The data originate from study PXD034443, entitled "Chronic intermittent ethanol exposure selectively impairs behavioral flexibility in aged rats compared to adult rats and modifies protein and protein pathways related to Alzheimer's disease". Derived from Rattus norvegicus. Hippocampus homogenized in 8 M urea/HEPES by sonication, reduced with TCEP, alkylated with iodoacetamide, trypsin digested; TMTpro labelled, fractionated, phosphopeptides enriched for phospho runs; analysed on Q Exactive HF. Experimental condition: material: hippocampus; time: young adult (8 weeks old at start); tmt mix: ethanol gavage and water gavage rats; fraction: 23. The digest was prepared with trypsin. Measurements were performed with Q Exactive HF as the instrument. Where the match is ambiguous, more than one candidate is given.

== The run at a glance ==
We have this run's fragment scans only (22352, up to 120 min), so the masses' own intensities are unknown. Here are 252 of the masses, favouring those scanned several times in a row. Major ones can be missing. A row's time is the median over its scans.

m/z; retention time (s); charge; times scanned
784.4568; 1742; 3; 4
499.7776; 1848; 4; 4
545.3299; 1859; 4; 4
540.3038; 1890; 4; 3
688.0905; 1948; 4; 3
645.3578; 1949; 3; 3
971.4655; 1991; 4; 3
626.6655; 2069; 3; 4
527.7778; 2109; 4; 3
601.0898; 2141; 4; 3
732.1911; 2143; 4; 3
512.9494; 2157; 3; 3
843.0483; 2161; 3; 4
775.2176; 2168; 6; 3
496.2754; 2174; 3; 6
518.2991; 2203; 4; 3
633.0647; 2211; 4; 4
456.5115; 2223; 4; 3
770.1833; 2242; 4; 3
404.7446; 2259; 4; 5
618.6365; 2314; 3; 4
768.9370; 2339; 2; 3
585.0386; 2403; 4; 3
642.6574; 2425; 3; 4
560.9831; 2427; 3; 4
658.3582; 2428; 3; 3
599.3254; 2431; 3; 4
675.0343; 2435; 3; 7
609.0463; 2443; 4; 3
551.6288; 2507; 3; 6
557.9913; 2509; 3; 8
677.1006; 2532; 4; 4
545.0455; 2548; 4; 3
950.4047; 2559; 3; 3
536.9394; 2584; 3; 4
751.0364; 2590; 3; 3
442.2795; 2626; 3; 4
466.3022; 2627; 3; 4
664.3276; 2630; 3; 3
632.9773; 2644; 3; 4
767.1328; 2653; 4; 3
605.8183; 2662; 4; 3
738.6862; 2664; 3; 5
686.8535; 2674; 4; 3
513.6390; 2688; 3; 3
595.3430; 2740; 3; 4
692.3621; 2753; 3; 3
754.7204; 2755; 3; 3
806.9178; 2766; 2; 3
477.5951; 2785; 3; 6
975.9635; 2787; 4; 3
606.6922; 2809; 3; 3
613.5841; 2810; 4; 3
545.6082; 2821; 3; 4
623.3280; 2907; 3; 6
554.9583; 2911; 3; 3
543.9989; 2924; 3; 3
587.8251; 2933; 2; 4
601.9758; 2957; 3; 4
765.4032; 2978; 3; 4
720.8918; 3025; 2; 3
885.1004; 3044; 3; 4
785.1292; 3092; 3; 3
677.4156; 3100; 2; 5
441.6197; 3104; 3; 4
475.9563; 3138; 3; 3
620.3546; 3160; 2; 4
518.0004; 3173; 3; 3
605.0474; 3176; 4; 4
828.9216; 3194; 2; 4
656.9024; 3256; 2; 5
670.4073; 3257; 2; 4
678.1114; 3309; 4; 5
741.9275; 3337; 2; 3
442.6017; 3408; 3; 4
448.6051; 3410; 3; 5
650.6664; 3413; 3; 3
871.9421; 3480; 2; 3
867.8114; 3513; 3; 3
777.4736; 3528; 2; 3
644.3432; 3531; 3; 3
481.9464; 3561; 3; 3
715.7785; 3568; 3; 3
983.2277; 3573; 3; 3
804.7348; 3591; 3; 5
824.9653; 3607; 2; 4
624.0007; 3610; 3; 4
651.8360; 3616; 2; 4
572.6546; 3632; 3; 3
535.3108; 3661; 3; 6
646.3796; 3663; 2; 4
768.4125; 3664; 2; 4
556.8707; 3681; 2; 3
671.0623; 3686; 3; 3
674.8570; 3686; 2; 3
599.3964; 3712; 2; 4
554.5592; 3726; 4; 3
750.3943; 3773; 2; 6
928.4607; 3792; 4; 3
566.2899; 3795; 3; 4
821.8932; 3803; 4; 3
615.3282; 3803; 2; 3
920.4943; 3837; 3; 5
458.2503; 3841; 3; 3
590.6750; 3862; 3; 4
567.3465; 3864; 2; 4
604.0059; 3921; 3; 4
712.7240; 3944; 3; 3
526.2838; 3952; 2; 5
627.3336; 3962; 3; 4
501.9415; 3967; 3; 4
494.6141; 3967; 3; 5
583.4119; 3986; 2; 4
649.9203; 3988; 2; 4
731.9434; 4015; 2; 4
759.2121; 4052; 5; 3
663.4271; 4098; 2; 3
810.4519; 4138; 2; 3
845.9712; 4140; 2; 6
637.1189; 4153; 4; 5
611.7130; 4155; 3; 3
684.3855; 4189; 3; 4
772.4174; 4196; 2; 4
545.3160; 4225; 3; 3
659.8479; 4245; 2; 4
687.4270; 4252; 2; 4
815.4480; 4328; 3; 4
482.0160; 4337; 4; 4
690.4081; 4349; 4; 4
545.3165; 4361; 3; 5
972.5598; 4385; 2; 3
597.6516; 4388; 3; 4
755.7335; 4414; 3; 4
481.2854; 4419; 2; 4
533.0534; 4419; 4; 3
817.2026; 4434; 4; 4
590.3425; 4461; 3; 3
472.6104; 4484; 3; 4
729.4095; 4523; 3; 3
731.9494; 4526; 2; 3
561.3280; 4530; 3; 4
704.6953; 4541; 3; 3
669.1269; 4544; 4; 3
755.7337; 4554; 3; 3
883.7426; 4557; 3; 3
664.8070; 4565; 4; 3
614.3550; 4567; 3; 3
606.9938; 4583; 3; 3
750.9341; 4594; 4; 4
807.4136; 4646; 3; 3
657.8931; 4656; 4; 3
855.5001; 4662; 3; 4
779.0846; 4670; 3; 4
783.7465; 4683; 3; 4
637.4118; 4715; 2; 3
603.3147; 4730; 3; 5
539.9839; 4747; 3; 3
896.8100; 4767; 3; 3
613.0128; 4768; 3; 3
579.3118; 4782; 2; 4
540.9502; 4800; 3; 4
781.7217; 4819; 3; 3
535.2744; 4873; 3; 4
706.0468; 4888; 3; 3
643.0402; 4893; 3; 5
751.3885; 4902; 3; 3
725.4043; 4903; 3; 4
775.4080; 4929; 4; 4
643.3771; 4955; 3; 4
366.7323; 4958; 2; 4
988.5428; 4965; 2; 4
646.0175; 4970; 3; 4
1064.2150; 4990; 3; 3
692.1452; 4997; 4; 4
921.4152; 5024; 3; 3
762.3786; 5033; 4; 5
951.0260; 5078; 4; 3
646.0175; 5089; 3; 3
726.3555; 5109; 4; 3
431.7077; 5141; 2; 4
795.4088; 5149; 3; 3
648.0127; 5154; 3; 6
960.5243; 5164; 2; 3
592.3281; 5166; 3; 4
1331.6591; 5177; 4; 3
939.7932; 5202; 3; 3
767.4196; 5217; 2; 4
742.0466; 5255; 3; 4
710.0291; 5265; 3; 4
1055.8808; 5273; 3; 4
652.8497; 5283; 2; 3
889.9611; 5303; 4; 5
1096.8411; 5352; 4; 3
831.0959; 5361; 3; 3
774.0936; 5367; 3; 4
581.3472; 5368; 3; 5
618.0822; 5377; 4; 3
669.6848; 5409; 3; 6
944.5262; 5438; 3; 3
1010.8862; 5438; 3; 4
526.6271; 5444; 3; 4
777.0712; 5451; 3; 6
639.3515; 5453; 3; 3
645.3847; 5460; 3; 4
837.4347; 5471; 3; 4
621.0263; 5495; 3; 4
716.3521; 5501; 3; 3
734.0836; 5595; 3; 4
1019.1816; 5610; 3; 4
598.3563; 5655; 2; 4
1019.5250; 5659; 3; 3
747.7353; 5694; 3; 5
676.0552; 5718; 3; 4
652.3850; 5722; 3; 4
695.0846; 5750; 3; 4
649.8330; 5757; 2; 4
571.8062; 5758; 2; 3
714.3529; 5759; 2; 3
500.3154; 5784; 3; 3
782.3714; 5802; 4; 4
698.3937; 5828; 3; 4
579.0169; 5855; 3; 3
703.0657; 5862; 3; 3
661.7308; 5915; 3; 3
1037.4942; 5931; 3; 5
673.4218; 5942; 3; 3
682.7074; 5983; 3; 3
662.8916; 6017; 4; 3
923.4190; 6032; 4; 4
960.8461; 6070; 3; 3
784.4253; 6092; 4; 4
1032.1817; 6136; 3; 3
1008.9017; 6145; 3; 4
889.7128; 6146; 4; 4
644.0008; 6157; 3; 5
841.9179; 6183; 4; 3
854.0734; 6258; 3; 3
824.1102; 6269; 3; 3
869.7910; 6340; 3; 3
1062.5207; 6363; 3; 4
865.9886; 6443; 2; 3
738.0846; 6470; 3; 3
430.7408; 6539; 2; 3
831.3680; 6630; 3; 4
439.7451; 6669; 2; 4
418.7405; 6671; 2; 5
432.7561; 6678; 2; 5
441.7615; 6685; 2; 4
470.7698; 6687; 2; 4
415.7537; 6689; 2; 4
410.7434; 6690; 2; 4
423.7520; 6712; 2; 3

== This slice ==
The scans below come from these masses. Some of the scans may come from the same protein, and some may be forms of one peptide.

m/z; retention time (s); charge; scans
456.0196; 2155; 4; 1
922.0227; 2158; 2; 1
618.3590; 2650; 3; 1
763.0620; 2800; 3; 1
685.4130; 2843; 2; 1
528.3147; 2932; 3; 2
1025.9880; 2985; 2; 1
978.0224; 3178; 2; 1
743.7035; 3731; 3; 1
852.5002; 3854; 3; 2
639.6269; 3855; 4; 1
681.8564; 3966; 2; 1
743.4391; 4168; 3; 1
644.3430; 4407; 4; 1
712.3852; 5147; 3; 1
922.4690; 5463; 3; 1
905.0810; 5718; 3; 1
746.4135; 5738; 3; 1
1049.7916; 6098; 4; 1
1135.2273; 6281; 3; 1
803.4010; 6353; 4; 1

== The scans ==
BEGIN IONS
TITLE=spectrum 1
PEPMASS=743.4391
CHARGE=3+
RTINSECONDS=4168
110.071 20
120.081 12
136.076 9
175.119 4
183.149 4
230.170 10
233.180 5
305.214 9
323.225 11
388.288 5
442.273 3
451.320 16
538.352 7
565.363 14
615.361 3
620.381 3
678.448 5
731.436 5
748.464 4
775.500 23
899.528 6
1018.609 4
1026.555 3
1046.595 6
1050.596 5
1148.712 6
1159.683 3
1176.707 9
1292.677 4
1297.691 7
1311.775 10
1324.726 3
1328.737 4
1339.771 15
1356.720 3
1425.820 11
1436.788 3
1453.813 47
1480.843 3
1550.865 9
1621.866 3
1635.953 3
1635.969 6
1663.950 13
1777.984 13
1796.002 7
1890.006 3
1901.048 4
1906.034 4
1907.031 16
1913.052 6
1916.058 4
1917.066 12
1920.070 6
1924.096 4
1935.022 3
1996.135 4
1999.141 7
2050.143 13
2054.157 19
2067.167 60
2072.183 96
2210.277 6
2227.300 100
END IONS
Candidate peptides:
* [TMTpro]-SVTRPAFLYNPLNK[TMTpro] 0.99
Protein: Similar to human chromosome 1 open reading frame 52 (C2h1orf52, A0A8I6AL75)
Marked peaks: y1 at 451.320 | y2 at 565.363 | y3 at 678.448 | y4 at 775.500 | y10 at 1480.843 | b4 at 748.464 | b8 at 1176.707 | b9 at 1339.771 | b10 at 1453.813 | b11 at 1550.865 | b12 at 1663.950 | b13 at 1777.984 | b4-NH3 at 731.436 | b6-NH3 at 899.528 | b7-NH3 at 1046.595 | b8-NH3 at 1159.683 | b10-NH3 at 1436.788 | a8 at 1148.712 | a9 at 1311.775 | a10 at 1425.820 | a12 at 1635.953 | immonium F at 120.081 | immonium Y at 136.076 | whole tag at 305.214

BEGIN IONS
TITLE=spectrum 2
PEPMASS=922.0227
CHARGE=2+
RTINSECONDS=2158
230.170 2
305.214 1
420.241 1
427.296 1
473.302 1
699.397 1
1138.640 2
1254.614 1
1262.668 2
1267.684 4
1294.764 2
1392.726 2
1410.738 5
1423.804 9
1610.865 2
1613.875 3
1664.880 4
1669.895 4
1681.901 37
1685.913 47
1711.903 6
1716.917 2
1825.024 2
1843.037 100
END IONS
Candidate peptides:
* [TMTpro]-DEYK[TMTpro]PEK[TMTpro] and a sodium ion in place of a proton (+21.982 Da), position not fixed by the fragments 0.40
* none of these 0.60
Protein: Pleckstrin and Sec7 domain containing 3 (Psd3, A0A8I5Y8H6), if the peptide is right
Marked peaks: y3 at 699.397 | y5 at 1294.764 | y6 at 1423.804 | b1 at 420.241 | b6 at 1392.726 | precursor at 1843.037 | whole tag at 305.214

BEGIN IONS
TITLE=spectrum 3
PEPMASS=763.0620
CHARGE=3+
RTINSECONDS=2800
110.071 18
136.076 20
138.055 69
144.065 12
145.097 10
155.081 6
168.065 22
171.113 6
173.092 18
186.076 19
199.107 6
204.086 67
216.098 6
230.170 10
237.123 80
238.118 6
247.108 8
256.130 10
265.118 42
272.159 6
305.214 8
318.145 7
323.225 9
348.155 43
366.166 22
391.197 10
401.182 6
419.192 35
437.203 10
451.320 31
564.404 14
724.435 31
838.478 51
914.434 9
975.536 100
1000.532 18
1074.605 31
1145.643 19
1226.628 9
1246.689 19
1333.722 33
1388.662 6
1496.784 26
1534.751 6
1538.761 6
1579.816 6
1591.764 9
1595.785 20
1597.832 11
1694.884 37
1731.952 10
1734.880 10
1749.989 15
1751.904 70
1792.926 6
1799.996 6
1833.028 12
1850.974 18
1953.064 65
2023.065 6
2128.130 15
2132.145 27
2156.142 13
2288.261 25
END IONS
Candidate peptides:
* TYTAVGPTYSTAVHNC[Carbamidomethyl]LK[TMTpro] 0.99
Protein: Dual specificity calcium/calmodulin-dependent 3',5'-cyclic nucleotide phosphodiesterase 1B (Pde1b, Q01066)
Marked peaks: y1 at 451.320 | y2 at 564.404 | y3 at 724.435 | y4 at 838.478 | y5 at 975.536 | y6 at 1074.605 | y7 at 1145.643 | y8 at 1246.689 | y9 at 1333.722 | y10 at 1496.784 | y11 at 1597.832 | y12 at 1694.884 | y13 at 1751.904 | y14 at 1850.974 | y16 at 2023.065 | b2 at 265.118 | b3 at 366.166 | b4 at 437.203 | y11-H2O at 1579.816 | y13-NH3 at 1734.880 | b2-H2O at 247.108 | b3-H2O at 348.155 | b4-H2O at 419.192 | a2 at 237.123 | internal TA-CO at 145.097 | internal GP at 155.081 | internal AV at 171.113 | internal TA at 173.092 | internal PT at 199.107 | internal GPT-H2O at 238.118 | internal GPT at 256.130 | internal TAV at 272.159 | immonium H at 110.071 | immonium Y at 136.076 | whole tag at 305.214

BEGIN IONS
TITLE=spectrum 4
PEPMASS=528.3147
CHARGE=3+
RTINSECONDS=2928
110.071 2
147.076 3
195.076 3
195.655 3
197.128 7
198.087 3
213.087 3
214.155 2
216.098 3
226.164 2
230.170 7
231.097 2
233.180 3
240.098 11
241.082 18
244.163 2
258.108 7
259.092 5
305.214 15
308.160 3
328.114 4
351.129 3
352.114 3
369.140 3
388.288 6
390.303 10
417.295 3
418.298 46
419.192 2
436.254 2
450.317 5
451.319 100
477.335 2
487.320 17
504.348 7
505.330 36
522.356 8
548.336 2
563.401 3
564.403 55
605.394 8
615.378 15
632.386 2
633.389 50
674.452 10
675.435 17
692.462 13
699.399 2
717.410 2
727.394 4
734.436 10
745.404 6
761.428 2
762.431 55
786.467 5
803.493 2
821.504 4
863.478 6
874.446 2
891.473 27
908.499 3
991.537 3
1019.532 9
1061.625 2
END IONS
Candidate peptides:
* [TMTpro]-LSQEEQLK[TMTpro] 0.99
Protein: Pleckstrin and Sec7 domain containing 3 (Psd3, A0A8I5Y8H6)
Marked peaks: y1 at 451.319 | y1++ at 226.164 | y2 at 564.403 | y3 at 692.462 | y4 at 821.504 | b1 at 418.298 | b2 at 505.330 | b3 at 633.389 | b4 at 762.431 | b5 at 891.473 | b6 at 1019.532 | y3-H2O at 674.452 | y3-NH3 at 675.435 | y4-H2O at 803.493 | b2-H2O at 487.320 | b3-H2O at 615.378 | b4-NH3 at 745.404 | b5-NH3 at 874.446 | a1 at 390.303 | a2 at 477.335 | a3 at 605.394 | a4 at 734.436 | a5 at 863.478 | a6 at 991.537 | internal SQ-H2O at 198.087 | internal SQ at 216.098 | internal EE-CO at 231.097 | internal QE-H2O at 240.098 | internal EE-H2O at 241.082 | internal QE at 258.108 | internal EE at 259.092 | whole tag at 305.214

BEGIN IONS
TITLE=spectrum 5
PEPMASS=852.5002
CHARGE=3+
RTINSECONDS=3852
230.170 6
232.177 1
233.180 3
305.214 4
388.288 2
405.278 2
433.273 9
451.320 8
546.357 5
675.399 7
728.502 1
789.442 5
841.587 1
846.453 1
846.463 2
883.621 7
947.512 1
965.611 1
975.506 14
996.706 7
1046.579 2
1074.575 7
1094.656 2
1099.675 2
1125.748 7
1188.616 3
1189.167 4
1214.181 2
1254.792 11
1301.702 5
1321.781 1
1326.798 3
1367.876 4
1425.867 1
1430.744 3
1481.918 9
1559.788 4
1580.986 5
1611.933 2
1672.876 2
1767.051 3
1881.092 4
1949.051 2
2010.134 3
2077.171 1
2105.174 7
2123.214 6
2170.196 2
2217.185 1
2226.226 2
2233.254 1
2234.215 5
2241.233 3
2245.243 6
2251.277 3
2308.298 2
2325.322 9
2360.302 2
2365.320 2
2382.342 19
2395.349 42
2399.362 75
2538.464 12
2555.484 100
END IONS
Candidate peptides:
* [TMTpro]-QLENGEVNIEELK[TMTpro]K[TMTpro] 0.99
Protein: Dual specificity calcium/calmodulin-dependent 3',5'-cyclic nucleotide phosphodiesterase 1B (Pde1b, Q01066)
Marked peaks: y1 at 451.320 | y2 at 883.621 | y3 at 996.706 | y4 at 1125.748 | y5 at 1254.792 | y6 at 1367.876 | y7 at 1481.918 | y8 at 1580.986 | y10 at 1767.051 | y11 at 1881.092 | y12 at 2010.134 | y13 at 2123.214 | b1 at 433.273 | b2 at 546.357 | b3 at 675.399 | b4 at 789.442 | b5 at 846.463 | b6 at 975.506 | b7 at 1074.575 | b8 at 1188.616 | b9 at 1301.702 | b10 at 1430.744 | b11 at 1559.788 | b12 at 1672.876 | b13 at 2105.174 | a1 at 405.278 | a6 at 947.512 | a7 at 1046.579 | a13 at 2077.171 | precursor at 2555.484 | whole tag at 305.214

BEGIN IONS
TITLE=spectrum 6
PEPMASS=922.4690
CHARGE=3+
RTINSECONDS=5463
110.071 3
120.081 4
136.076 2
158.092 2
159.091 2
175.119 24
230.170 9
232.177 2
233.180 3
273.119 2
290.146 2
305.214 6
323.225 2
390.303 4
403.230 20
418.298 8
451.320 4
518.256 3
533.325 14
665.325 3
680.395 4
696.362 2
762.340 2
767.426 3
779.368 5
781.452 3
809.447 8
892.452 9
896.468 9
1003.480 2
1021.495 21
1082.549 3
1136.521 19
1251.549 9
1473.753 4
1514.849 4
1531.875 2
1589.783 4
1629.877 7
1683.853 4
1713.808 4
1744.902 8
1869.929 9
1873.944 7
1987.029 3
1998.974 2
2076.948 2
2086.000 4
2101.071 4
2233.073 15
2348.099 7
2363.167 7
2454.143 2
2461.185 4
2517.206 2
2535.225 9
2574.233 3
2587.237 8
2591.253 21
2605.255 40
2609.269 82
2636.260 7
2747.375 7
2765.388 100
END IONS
Candidate peptides:
* [TMTpro]-IDFSEWK[TMTpro]DDELNFDLDR 0.99
Protein: E3 ubiquitin-protein ligase MGRN1 (Mgrn1, Q5XIQ4)
Marked peaks: y1 at 175.119 | y2 at 290.146 | y3 at 403.230 | y4 at 518.256 | y5 at 665.325 | y6 at 779.368 | y7 at 892.452 | y8 at 1021.495 | y9 at 1136.521 | y10 at 1251.549 | y11 at 1683.853 | y12 at 1869.929 | y13 at 1998.974 | y14 at 2086.000 | y15 at 2233.073 | y16 at 2348.099 | b1 at 418.298 | b2 at 533.325 | b3 at 680.395 | b4 at 767.426 | b5 at 896.468 | b6 at 1082.549 | b7 at 1514.849 | b8 at 1629.877 | b9 at 1744.902 | b10 at 1873.944 | b11 at 1987.029 | b12 at 2101.071 | b14 at 2363.167 | y1-NH3 at 158.092 | y2-NH3 at 273.119 | y6-NH3 at 762.340 | y8-H2O at 1003.480 | b16-NH3 at 2574.233 | a1 at 390.303 | precursor at 2765.388 | immonium F at 120.081 | immonium W at 159.091 | whole tag at 305.214

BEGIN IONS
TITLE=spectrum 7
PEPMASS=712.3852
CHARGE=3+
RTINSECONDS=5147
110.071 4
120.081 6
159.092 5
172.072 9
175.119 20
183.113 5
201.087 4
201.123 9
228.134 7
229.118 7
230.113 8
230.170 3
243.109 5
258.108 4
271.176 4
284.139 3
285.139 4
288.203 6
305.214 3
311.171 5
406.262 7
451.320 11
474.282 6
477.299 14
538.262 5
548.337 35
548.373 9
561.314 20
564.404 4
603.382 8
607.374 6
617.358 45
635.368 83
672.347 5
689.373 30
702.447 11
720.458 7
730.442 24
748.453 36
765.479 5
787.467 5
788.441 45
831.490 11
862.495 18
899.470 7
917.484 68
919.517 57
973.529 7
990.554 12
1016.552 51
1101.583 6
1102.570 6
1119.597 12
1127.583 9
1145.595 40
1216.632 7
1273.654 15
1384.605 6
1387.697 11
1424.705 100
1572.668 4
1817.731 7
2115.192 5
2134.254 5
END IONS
Candidate peptides:
* [TMTpro]-TAASINGAEVEVQSWLR 0.99
Protein: Stonin-2 (Ston2, D4AB66)
Marked peaks: y1 at 175.119 | y2 at 288.203 | y3 at 474.282 | y4 at 561.314 | y5 at 689.373 | y6 at 788.441 | y7 at 917.484 | y8 at 1016.552 | y9 at 1145.595 | y10 at 1216.632 | y11 at 1273.654 | y12 at 1387.697 | b1 at 406.262 | b2 at 477.299 | b3 at 548.337 | b4 at 635.368 | b5 at 748.453 | b6 at 862.495 | b7 at 919.517 | b8 at 990.554 | b9 at 1119.597 | y2-NH3 at 271.176 | y5-NH3 at 672.347 | y7-H2O at 899.470 | y9-H2O at 1127.583 | b4-H2O at 617.358 | b5-H2O at 730.442 | b8-NH3 at 973.529 | b9-H2O at 1101.583 | b9-NH3 at 1102.570 | a4 at 607.374 | a5 at 720.458 | internal NG at 172.072 | internal SI-H2O at 183.113 | internal AE at 201.087 | internal SI at 201.123 | internal IN at 228.134 | internal EV at 229.118 | internal AAS at 230.113 | internal NGA at 243.109 | internal GAE at 258.108 | immonium W at 159.092 | whole tag at 305.214

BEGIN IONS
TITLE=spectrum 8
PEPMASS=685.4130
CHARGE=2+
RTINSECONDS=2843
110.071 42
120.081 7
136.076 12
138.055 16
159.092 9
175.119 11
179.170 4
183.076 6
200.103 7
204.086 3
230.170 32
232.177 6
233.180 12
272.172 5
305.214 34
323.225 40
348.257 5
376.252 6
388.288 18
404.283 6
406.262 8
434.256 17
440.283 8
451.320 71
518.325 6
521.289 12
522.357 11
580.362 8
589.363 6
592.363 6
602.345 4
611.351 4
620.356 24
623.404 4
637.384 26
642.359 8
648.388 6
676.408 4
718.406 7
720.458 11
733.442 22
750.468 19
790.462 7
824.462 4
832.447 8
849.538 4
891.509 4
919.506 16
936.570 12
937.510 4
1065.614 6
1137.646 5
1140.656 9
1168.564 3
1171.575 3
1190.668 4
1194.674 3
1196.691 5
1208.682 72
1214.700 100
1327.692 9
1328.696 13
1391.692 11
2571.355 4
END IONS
Candidate peptides:
* [TMTpro]-ESVLGEK[TMTpro] 0.99
Protein: Stonin-2 (Ston2, D4AB66)
Marked peaks: y1 at 451.320 | y2 at 580.362 | y3 at 637.384 | y4 at 750.468 | y5 at 849.538 | y6 at 936.570 | b1 at 434.256 | b2 at 521.289 | b3 at 620.356 | b4 at 733.442 | b5 at 790.462 | b6 at 919.506 | b3-H2O at 602.345 | a1 at 406.262 | a3 at 592.363 | a6 at 891.509 | precursor-H2O++ at 676.408 | whole tag at 305.214
Likely interfering peptide: [TMTpro]-AAAAENLESK[TMTpro]PEQAPTAK[TMTpro] (4+), giving b3 at 518.325 | y2 at 522.357 | b4 at 589.363 | y3 at 623.404 | b5 at 718.406 | y4 at 720.458 | b6 at 832.447

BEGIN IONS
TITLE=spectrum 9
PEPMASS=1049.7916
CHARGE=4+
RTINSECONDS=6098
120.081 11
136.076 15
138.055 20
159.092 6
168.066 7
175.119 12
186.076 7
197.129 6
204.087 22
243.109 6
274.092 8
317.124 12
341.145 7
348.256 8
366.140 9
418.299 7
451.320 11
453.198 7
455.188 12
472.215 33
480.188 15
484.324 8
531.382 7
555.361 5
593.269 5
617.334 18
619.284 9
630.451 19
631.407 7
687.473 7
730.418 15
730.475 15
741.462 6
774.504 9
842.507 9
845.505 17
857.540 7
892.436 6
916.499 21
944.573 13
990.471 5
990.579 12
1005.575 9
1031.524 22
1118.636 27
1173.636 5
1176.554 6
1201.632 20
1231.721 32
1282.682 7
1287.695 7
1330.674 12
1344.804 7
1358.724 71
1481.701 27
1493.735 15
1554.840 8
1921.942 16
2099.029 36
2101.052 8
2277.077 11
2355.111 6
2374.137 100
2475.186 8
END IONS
Candidate peptides: no confident match

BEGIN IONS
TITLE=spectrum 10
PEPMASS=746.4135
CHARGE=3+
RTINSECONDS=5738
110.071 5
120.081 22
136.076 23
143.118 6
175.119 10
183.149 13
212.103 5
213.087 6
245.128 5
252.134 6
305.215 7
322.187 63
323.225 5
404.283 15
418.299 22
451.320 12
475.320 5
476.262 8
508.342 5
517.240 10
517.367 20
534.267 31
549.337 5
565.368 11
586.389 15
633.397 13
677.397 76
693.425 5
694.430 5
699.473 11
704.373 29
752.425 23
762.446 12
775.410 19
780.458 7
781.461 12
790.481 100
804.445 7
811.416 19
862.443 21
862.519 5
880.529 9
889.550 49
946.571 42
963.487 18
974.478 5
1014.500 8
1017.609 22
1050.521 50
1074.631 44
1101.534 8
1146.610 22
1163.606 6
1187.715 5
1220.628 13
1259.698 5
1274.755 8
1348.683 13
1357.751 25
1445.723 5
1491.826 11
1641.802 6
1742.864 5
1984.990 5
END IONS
Candidate peptides:
* [TMTpro]-VIC[Carbamidomethyl]LVGAGISTSAGIPDFR 0.99
Protein: NAD-dependent protein deacetylase sirtuin-2 (Sirt2, Q5RJQ4)
Marked peaks: y1 at 175.119 | y2 at 322.187 | y4 at 534.267 | y6 at 704.373 | y7 at 775.410 | y8 at 862.443 | y9 at 963.487 | y10 at 1050.521 | y11 at 1163.606 | y12 at 1220.628 | y14 at 1348.683 | b1 at 404.283 | b2 at 517.367 | b3 at 677.397 | b4 at 790.481 | b5 at 889.550 | b6 at 946.571 | b7 at 1017.609 | b8 at 1074.631 | b9 at 1187.715 | b10 at 1274.755 | y4-NH3 at 517.240 | internal PD at 213.087 | immonium F at 120.081 | whole tag at 305.215

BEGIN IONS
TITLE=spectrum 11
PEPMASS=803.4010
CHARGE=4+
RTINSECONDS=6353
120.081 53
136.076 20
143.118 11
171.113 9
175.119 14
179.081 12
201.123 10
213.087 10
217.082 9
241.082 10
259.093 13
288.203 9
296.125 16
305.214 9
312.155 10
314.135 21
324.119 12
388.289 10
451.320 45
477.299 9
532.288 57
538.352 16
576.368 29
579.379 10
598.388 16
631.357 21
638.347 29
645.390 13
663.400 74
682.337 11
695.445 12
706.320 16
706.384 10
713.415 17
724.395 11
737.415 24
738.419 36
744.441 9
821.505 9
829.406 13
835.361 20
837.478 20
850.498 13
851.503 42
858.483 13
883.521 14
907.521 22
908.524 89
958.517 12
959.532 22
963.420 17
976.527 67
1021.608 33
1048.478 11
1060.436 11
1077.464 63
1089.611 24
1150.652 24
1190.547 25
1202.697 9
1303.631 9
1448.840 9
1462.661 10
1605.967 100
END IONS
Candidate peptides:
* [TMTpro]-ATVSPTDILSEISEC[Carbamidomethyl]LINQEC[Carbamidomethyl]EEIR 0.99
Protein: RNA helicase (Rig1, A0A8I6GKW7)
Marked peaks: y1 at 175.119 | y2 at 288.203 | y5 at 706.320 | y6 at 835.361 | y7 at 963.420 | y8 at 1077.464 | y9 at 1190.547 | y10 at 1303.631 | b2 at 477.299 | b3 at 576.368 | b4 at 663.400 | b7 at 976.527 | b8 at 1089.611 | b9 at 1202.697 | y8-NH3 at 1060.436 | b4-H2O at 645.390 | b7-H2O at 958.517 | internal PTD-H2O at 296.125 | internal PTD at 314.135 | whole tag at 305.214

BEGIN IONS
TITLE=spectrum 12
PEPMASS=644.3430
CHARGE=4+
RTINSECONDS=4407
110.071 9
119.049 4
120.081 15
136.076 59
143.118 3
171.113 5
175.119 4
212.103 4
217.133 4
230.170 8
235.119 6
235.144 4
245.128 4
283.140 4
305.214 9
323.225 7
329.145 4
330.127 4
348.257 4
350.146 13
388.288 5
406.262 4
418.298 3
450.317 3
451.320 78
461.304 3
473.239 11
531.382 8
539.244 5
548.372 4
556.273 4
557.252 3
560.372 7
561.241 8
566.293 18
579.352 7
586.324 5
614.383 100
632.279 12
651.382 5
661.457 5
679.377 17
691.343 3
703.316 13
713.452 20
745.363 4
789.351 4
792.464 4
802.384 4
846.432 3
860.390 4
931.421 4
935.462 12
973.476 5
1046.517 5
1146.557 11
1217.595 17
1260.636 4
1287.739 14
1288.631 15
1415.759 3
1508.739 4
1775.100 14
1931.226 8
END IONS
Candidate peptides:
* IGSTTNPFLDIPHDPNAAVYK[TMTpro] 0.90
Protein: Pleckstrin and Sec7 domain containing 3 (Psd3, A0A8I5Y8H6)
Marked peaks: y1 at 451.320 | y2 at 614.383 | y3 at 713.452 | y10 at 1415.759 | y13+++ at 586.324 | b2 at 171.113 | b10 at 1046.517 | b14 at 1508.739 | b6-H2O at 556.273 | b6-NH3 at 557.252 | a2 at 143.118 | internal NP at 212.103 | internal PF-CO at 217.133 | internal PH at 235.119 | internal PF at 245.128 | internal PNA at 283.140 | internal PHD at 350.146 | internal PFLD at 473.239 | internal PHDPN at 561.241 | internal PHDPNA at 632.279 | immonium H at 110.071 | immonium F at 120.081 | immonium Y at 136.076 | whole tag at 305.214

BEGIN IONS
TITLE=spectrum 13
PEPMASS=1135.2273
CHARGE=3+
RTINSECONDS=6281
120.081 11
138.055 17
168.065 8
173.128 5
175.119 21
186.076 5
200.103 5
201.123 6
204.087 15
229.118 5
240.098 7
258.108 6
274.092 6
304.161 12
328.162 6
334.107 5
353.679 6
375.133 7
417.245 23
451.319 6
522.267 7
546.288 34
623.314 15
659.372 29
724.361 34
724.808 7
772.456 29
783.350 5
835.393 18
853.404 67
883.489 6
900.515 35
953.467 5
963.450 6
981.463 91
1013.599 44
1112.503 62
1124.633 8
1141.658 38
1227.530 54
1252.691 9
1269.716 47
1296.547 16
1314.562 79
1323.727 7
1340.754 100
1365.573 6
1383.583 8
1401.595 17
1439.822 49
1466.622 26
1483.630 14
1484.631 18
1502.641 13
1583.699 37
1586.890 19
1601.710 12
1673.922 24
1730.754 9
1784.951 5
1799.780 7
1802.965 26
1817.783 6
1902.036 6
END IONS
Candidate peptides:
* [TMTpro]-GC[Carbamidomethyl]TTEQMDSSTVESFVAQQLQLLELER 0.99
Protein: Immunoglobulin mu DNA binding protein 2 (Ighmbp2, F1LQE6)
Marked peaks: y1 at 175.119 | y2 at 304.161 | y3 at 417.245 | y4 at 546.288 | y5 at 659.372 | y6 at 772.456 | y7 at 900.515 | y8 at 1013.599 | y9 at 1141.658 | y10 at 1269.716 | y11 at 1340.754 | y12 at 1439.822 | y13 at 1586.890 | y14 at 1673.922 | y15 at 1802.965 | y16 at 1902.036 | b2 at 522.267 | b3 at 623.314 | b4 at 724.361 | b5 at 853.404 | b6 at 981.463 | b7 at 1112.503 | b8 at 1227.530 | b9 at 1314.562 | b10 at 1401.595 | b11 at 1502.641 | b12 at 1601.710 | b13 at 1730.754 | b14 at 1817.783 | y7-NH3 at 883.489 | y9-NH3 at 1124.633 | y10-NH3 at 1252.691 | y11-NH3 at 1323.727 | y15-H2O at 1784.951 | b5-H2O at 835.393 | b6-H2O at 963.450 | b9-H2O at 1296.547 | b10-H2O at 1383.583 | b11-H2O at 1484.631 | b12-H2O at 1583.699 | b14-H2O at 1799.780 | a6 at 953.467 | internal TV-CO at 173.128 | internal AQ at 200.103 | internal TV at 201.123 | internal VE at 229.118 | internal EQ-H2O at 240.098 | internal EQ at 258.108 | internal AQQ at 328.162 | internal MDS at 334.107 | internal QMD at 375.133 | immonium F at 120.081

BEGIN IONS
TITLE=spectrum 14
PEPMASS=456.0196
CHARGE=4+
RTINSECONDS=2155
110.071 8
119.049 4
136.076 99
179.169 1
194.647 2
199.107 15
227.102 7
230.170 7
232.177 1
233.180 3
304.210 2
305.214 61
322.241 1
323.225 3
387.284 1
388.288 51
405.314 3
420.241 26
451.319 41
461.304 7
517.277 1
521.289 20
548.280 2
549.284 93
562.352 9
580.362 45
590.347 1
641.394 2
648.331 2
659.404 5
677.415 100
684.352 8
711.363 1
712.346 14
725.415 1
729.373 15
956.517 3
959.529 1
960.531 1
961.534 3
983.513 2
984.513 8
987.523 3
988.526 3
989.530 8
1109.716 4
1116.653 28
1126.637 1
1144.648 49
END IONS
Candidate peptides:
* [TMTpro]-DEYK[TMTpro]PEK[TMTpro] 0.99
Protein: Pleckstrin and Sec7 domain containing 3 (Psd3, A0A8I5Y8H6)
Marked peaks: y1 at 451.319 | y2 at 580.362 | y3 at 677.415 | y4 at 1109.716 | b1 at 420.241 | b2 at 549.284 | b3 at 712.346 | b4 at 1144.648 | y2-H2O at 562.352 | y3-H2O at 659.404 | b4-H2O at 1126.637 | a2 at 521.289 | a3 at 684.352 | a4 at 1116.653 | internal PE-CO at 199.107 | internal PE at 227.102 | internal EYK[TMTpro] at 725.415 | immonium Y at 136.076 | whole tag at 305.214

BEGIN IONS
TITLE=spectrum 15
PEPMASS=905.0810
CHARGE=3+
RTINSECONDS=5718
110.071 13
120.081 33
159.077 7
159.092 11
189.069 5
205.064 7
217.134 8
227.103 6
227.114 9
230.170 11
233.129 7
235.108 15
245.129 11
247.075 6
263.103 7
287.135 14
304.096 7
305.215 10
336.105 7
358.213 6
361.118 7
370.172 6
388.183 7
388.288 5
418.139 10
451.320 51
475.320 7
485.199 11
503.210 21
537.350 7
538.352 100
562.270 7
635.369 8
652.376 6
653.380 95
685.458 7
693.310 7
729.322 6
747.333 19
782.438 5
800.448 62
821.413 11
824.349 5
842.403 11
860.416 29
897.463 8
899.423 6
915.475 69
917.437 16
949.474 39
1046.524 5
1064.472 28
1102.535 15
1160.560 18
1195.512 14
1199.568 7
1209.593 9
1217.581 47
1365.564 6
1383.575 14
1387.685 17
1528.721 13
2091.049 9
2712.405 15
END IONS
Candidate peptides:
* TGQTDPFLGM[Oxidation]MMGLGGGMDFDSK[TMTpro] 0.95
Protein: NAD-dependent protein deacetylase sirtuin-2 (Sirt2, Q5RJQ4)
Marked peaks: y1 at 451.320 | y2 at 538.352 | y3 at 653.380 | y4 at 800.448 | y5 at 915.475 | y6 at 1046.524 | y8 at 1160.560 | y9 at 1217.581 | y11 at 1387.685 | b2 at 159.077 | b3 at 287.135 | b4 at 388.183 | b5 at 503.210 | b7 at 747.333 | b8 at 860.416 | b9 at 917.437 | b10 at 1064.472 | b11 at 1195.512 | b13 at 1383.575 | y3-H2O at 635.369 | y4-H2O at 782.438 | y5-H2O at 897.463 | y9-H2O at 1199.568 | b4-H2O at 370.172 | b5-H2O at 485.199 | b7-H2O at 729.322 | b8-H2O at 842.403 | b13-H2O at 1365.564 | internal MG at 189.069 | internal GM[Oxidation] at 205.064 | internal PF-CO at 217.134 | internal DF-CO at 235.108 | internal PF at 245.129 | internal MD at 247.075 | internal DF at 263.103 | internal GMD at 304.096 | internal GM[Oxidation]M at 336.105 | internal PFL at 358.213 | internal GGMD at 361.118 | internal PFLGM[Oxidation] at 562.270 | internal PFLGM[Oxidation]M at 693.310 | immonium F at 120.081 | whole tag at 305.215

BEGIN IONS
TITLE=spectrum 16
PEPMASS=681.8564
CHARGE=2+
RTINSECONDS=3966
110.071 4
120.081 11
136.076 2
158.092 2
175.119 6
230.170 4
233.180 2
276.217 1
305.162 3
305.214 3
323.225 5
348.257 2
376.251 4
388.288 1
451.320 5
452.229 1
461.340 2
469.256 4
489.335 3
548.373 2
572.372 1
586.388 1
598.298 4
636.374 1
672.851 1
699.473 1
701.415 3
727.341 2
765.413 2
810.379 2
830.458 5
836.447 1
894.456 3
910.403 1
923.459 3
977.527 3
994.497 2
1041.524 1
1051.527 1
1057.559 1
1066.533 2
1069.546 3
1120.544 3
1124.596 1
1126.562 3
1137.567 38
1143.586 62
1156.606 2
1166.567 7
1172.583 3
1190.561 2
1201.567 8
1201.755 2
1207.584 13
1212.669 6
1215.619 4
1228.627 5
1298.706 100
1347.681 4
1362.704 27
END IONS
Candidate peptides:
* [TMTpro]-ALM[Oxidation]EEFFR 0.90
Protein: Dual specificity calcium/calmodulin-dependent 3',5'-cyclic nucleotide phosphodiesterase 1B (Pde1b, Q01066)
Marked peaks: y1 at 175.119 | y3 at 469.256 | y4 at 598.298 | y5 at 727.341 | b1 at 376.251 | b2 at 489.335 | b3 at 636.374 | b4 at 765.413 | b5 at 894.456 | b6 at 1041.524 | y1-NH3 at 158.092 | y2-NH3 at 305.162 | y3-NH3 at 452.229 | y6-CH4SO at 810.379 | y7-CH4SO at 923.459 | b3-CH4SO at 572.372 | b4-CH4SO at 701.415 | b5-CH4SO at 830.458 | b6-CH4SO at 977.527 | b7-CH4SO at 1124.596 | a1 at 348.257 | a2 at 461.340 | precursor-H2O++ at 672.851 | precursor at 1362.704 | immonium F at 120.081 | whole tag at 305.214

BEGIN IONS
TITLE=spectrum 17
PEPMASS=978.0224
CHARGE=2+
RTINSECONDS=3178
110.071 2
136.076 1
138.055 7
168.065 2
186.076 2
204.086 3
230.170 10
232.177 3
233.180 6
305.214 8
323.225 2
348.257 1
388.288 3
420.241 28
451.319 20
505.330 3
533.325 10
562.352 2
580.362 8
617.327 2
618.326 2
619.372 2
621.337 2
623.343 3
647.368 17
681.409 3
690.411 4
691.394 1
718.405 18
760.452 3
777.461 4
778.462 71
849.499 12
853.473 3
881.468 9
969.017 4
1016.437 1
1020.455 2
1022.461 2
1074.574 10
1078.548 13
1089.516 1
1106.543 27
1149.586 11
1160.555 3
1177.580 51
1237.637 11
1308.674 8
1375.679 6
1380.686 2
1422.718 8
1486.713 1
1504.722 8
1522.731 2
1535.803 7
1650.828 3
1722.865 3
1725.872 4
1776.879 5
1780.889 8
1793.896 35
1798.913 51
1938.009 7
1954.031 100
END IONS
Candidate peptides:
* [TMTpro]-DINAYN[Ammonia-loss]GAAPTEK[TMTpro] 0.70
* none of these 0.30
Protein: Peroxiredoxin-6 (Prdx6, O35244), if the peptide is right
Marked peaks: y1 at 451.319 | y2 at 580.362 | y3 at 681.409 | y4 at 778.462 | y5 at 849.499 | y8 at 1074.574 | y9 at 1237.637 | y10 at 1308.674 | y11 at 1422.718 | y12 at 1535.803 | b1 at 420.241 | b2 at 533.325 | b3 at 647.368 | b4 at 718.405 | b5 at 881.468 | b8 at 1106.543 | b9 at 1177.580 | b11 at 1375.679 | b12 at 1504.722 | y2-H2O at 562.352 | y4-H2O at 760.452 | b8-NH3 at 1089.516 | b9-NH3 at 1160.555 | b12-H2O at 1486.713 | a2 at 505.330 | a3 at 619.372 | a4 at 690.411 | a5 at 853.473 | a8 at 1078.548 | a9 at 1149.586 | precursor-H2O++ at 969.017 | immonium Y at 136.076 | whole tag at 305.214

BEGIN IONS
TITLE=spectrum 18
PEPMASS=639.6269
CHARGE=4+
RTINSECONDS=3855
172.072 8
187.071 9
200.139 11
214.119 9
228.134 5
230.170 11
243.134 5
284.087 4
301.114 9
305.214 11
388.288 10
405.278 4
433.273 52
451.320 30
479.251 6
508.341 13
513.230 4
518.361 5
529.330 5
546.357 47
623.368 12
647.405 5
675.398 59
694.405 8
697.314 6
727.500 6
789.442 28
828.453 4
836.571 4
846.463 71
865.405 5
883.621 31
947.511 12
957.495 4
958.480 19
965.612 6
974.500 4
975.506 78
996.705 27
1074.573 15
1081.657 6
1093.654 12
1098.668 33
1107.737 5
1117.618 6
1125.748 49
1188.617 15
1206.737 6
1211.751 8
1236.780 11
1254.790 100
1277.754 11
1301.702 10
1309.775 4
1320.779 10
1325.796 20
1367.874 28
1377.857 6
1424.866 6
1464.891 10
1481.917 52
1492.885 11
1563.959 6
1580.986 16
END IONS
Same neutral mass as scan 5, in a different charge state and at about the same time. Recurring here: that scan's y1, y2, y3, y4, y5, y6, y7 and y8.
Candidate peptides:
* [TMTpro]-QLENGEVNIEELK[TMTpro]K[TMTpro] 0.99
Protein: Dual specificity calcium/calmodulin-dependent 3',5'-cyclic nucleotide phosphodiesterase 1B (Pde1b, Q01066)
Marked peaks: y1 at 451.320 | y2 at 883.621 | y3 at 996.705 | y4 at 1125.748 | y5 at 1254.790 | y6 at 1367.874 | y7 at 1481.917 | y8 at 1580.986 | b1 at 433.273 | b2 at 546.357 | b3 at 675.398 | b4 at 789.442 | b5 at 846.463 | b6 at 975.506 | b7 at 1074.573 | b8 at 1188.617 | b9 at 1301.702 | y4-H2O at 1107.737 | y5-H2O at 1236.780 | y7-NH3 at 1464.891 | y8-NH3 at 1563.959 | b2-NH3 at 529.330 | b5-H2O at 828.453 | b6-H2O at 957.495 | b6-NH3 at 958.480 | a1 at 405.278 | a2 at 518.361 | a3 at 647.405 | a6 at 947.511 | internal NG at 172.072 | internal GE at 187.071 | internal NI-CO at 200.139 | internal VN at 214.119 | internal NI at 228.134 | internal LE at 243.134 | internal ENG at 301.114 | whole tag at 305.214

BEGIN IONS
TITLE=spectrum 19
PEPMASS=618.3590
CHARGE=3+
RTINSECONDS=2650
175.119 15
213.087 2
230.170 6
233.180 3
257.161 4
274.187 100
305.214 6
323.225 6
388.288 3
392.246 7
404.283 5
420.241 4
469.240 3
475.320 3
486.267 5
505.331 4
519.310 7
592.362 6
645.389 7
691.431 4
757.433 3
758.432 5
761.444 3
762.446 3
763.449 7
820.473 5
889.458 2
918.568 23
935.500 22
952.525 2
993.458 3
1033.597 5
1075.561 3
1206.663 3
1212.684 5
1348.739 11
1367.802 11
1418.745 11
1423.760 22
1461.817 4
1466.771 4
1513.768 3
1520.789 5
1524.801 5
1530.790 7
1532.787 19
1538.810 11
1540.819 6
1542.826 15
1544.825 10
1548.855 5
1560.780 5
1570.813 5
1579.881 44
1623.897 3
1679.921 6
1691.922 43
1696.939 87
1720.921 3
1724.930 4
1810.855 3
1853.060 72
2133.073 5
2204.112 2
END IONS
Candidate peptides:
* [TMTpro]-SISVEDK[TMTpro]PDVR 0.99
Protein: Stonin-2 (Ston2, D4AB66)
Marked peaks: y1 at 175.119 | y2 at 274.187 | y4 at 486.267 | y5 at 918.568 | y6 at 1033.597 | y9 at 1348.739 | y10 at 1461.817 | b1 at 392.246 | b2 at 505.331 | b3 at 592.362 | b4 at 691.431 | b5 at 820.473 | b6 at 935.500 | b7 at 1367.802 | b9 at 1579.881 | y2-NH3 at 257.161 | y4-NH3 at 469.240 | precursor at 1853.060 | internal DK[TMTpro]P at 645.389 | whole tag at 305.214

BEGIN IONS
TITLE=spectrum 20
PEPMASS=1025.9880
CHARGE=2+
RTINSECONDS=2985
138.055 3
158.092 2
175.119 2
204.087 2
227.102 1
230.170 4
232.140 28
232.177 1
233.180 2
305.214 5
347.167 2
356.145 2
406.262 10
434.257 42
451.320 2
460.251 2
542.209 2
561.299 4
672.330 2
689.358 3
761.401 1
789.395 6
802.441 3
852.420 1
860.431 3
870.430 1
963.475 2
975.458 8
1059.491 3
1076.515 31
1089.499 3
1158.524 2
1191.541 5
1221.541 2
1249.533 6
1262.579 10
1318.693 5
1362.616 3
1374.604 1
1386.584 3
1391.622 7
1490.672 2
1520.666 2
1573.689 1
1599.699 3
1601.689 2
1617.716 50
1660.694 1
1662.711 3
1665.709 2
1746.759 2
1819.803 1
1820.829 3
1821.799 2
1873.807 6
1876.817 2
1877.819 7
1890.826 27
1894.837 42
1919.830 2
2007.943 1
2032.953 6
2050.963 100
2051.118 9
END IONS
Candidate peptides:
* [TMTpro]-EPEEADNC[Carbamidomethyl]IQTLDGR 0.99
Protein: 17S U2 SnRNP complex component HTATSF1 (Htatsf1, A6KSQ2)
Marked peaks: y1 at 175.119 | y2 at 232.140 | y3 at 347.167 | y4 at 460.251 | y5 at 561.299 | y6 at 689.358 | y7 at 802.441 | y9 at 1076.515 | y10 at 1191.541 | y11 at 1262.579 | y12 at 1391.622 | y13 at 1520.666 | y14 at 1617.716 | b1 at 434.257 | b4 at 789.395 | b5 at 860.431 | b6 at 975.458 | b7 at 1089.499 | b8 at 1249.533 | b9 at 1362.616 | b10 at 1490.672 | y1-NH3 at 158.092 | y6-NH3 at 672.330 | y9-NH3 at 1059.491 | y12-NH3 at 1374.604 | y14-H2O at 1599.699 | a1 at 406.262 | a4 at 761.401 | a8 at 1221.541 | precursor at 2050.963 | internal PE at 227.102 | internal PEE at 356.145 | internal PEEAD at 542.209 | whole tag at 305.214

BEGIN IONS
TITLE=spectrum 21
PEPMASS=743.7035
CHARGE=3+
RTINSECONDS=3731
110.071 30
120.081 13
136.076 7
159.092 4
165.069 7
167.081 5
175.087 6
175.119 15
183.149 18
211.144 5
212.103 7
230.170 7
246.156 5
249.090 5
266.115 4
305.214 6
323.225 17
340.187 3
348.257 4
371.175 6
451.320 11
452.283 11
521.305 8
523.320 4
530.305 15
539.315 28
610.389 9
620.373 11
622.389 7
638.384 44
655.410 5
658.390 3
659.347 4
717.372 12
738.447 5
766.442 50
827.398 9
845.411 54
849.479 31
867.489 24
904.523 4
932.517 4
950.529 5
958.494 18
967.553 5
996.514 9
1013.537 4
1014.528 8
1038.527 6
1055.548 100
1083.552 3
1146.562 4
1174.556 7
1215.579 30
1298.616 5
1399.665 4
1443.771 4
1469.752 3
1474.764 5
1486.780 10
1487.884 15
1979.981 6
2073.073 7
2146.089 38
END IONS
Candidate peptides:
* [TMTpro]-FSVQTM[Oxidation]C[Carbamidomethyl]PIEGEGNIAR 0.99
Protein: Aminoacyl tRNA synthase complex-interacting multifunctional protein 2 (Aimp2, Q32PX2)
Marked peaks: y1 at 175.119 | y2 at 246.156 | y5 at 530.305 | y6 at 659.347 | y8 at 845.411 | y9 at 958.494 | y10 at 1055.548 | y11 at 1215.579 | b1 at 452.283 | b2 at 539.315 | b3 at 638.384 | b4 at 766.442 | b5 at 867.489 | b6 at 1014.528 | b7 at 1174.556 | y8-H2O at 827.398 | y10-NH3 at 1038.527 | y12-CH4SO at 1298.616 | y13-CH4SO at 1399.665 | b2-H2O at 521.305 | b3-H2O at 620.373 | b5-H2O at 849.479 | b6-CH4SO at 950.529 | b6-H2O at 996.514 | a3 at 610.389 | a4 at 738.447 | a7 at 1146.562 | internal PI-CO at 183.149 | internal PI at 211.144 | internal TM[Oxidation] at 249.090 | internal PIE at 340.187 | internal C[Carbamidomethyl]PI at 371.175 | immonium F at 120.081 | whole tag at 305.214

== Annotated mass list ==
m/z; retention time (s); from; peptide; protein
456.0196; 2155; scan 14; [TMTpro]-DEYK[TMTpro]PEK[TMTpro]; Psd3
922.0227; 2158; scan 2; [TMTpro]-DEYK[TMTpro]PEK[TMTpro] and a sodium ion in place of a proton (+21.982 Da), position not fixed by the fragments (only a guess); Psd3, if the peptide is right
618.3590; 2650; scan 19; [TMTpro]-SISVEDK[TMTpro]PDVR; Ston2
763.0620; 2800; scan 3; TYTAVGPTYSTAVHNC[Carbamidomethyl]LK[TMTpro]; Pde1b
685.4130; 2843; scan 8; [TMTpro]-ESVLGEK[TMTpro]; Ston2
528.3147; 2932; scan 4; [TMTpro]-LSQEEQLK[TMTpro]; Psd3
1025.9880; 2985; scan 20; [TMTpro]-EPEEADNC[Carbamidomethyl]IQTLDGR; Htatsf1
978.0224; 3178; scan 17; [TMTpro]-DINAYN[Ammonia-loss]GAAPTEK[TMTpro] (uncertain); Prdx6, if the peptide is right
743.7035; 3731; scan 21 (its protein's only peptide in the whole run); [TMTpro]-FSVQTM[Oxidation]C[Carbamidomethyl]PIEGEGNIAR; Aimp2 (rests on one peptide)
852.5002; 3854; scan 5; [TMTpro]-QLENGEVNIEELK[TMTpro]K[TMTpro]; Pde1b
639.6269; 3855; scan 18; [TMTpro]-QLENGEVNIEELK[TMTpro]K[TMTpro]; Pde1b
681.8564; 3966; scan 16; [TMTpro]-ALM[Oxidation]EEFFR; Pde1b
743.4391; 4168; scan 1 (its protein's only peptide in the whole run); [TMTpro]-SVTRPAFLYNPLNK[TMTpro]; C2h1orf52 (rests on one peptide)
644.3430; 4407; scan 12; IGSTTNPFLDIPHDPNAAVYK[TMTpro]; Psd3
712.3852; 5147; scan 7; [TMTpro]-TAASINGAEVEVQSWLR; Ston2
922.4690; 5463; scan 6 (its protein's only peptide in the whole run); [TMTpro]-IDFSEWK[TMTpro]DDELNFDLDR; Mgrn1 (rests on one peptide)
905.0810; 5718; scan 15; TGQTDPFLGM[Oxidation]MMGLGGGMDFDSK[TMTpro]; Sirt2
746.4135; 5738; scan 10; [TMTpro]-VIC[Carbamidomethyl]LVGAGISTSAGIPDFR; Sirt2
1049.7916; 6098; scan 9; not assigned; -
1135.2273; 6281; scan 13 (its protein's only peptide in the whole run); [TMTpro]-GC[Carbamidomethyl]TTEQMDSSTVESFVAQQLQLLELER; Ighmbp2 (rests on one peptide)
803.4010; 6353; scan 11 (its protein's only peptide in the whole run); [TMTpro]-ATVSPTDILSEISEC[Carbamidomethyl]LINQEC[Carbamidomethyl]EEIR; Rig1 (rests on one peptide)

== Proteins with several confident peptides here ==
- Scans 3, 5, 16 and 18: 3 peptides of Dual specificity calcium/calmodulin-dependent 3',5'-cyclic nucleotide phosphodiesterase 1B (Pde1b, Q01066). These scans cover residues 44-57, 141-158 and 386-393 of its 535 residues.
- Scans 4, 12 and 14: 3 peptides of Pleckstrin and Sec7 domain containing 3 (Psd3, A0A8I5Y8H6). These scans cover residues 1016-1036, 1077-1083 and 1175-1182 of its 1296 residues. Scan 2 may belong here too.
- Scans 7, 8 and 19: 3 peptides of Stonin-2 (Ston2, D4AB66). These scans cover residues 689-705, 742-748 and 846-856 of its 895 residues.
- Scans 10 and 15: 2 peptides of NAD-dependent protein deacetylase sirtuin-2 (Sirt2, Q5RJQ4). These scans cover residues 42-60 and 253-275 of its 350 residues.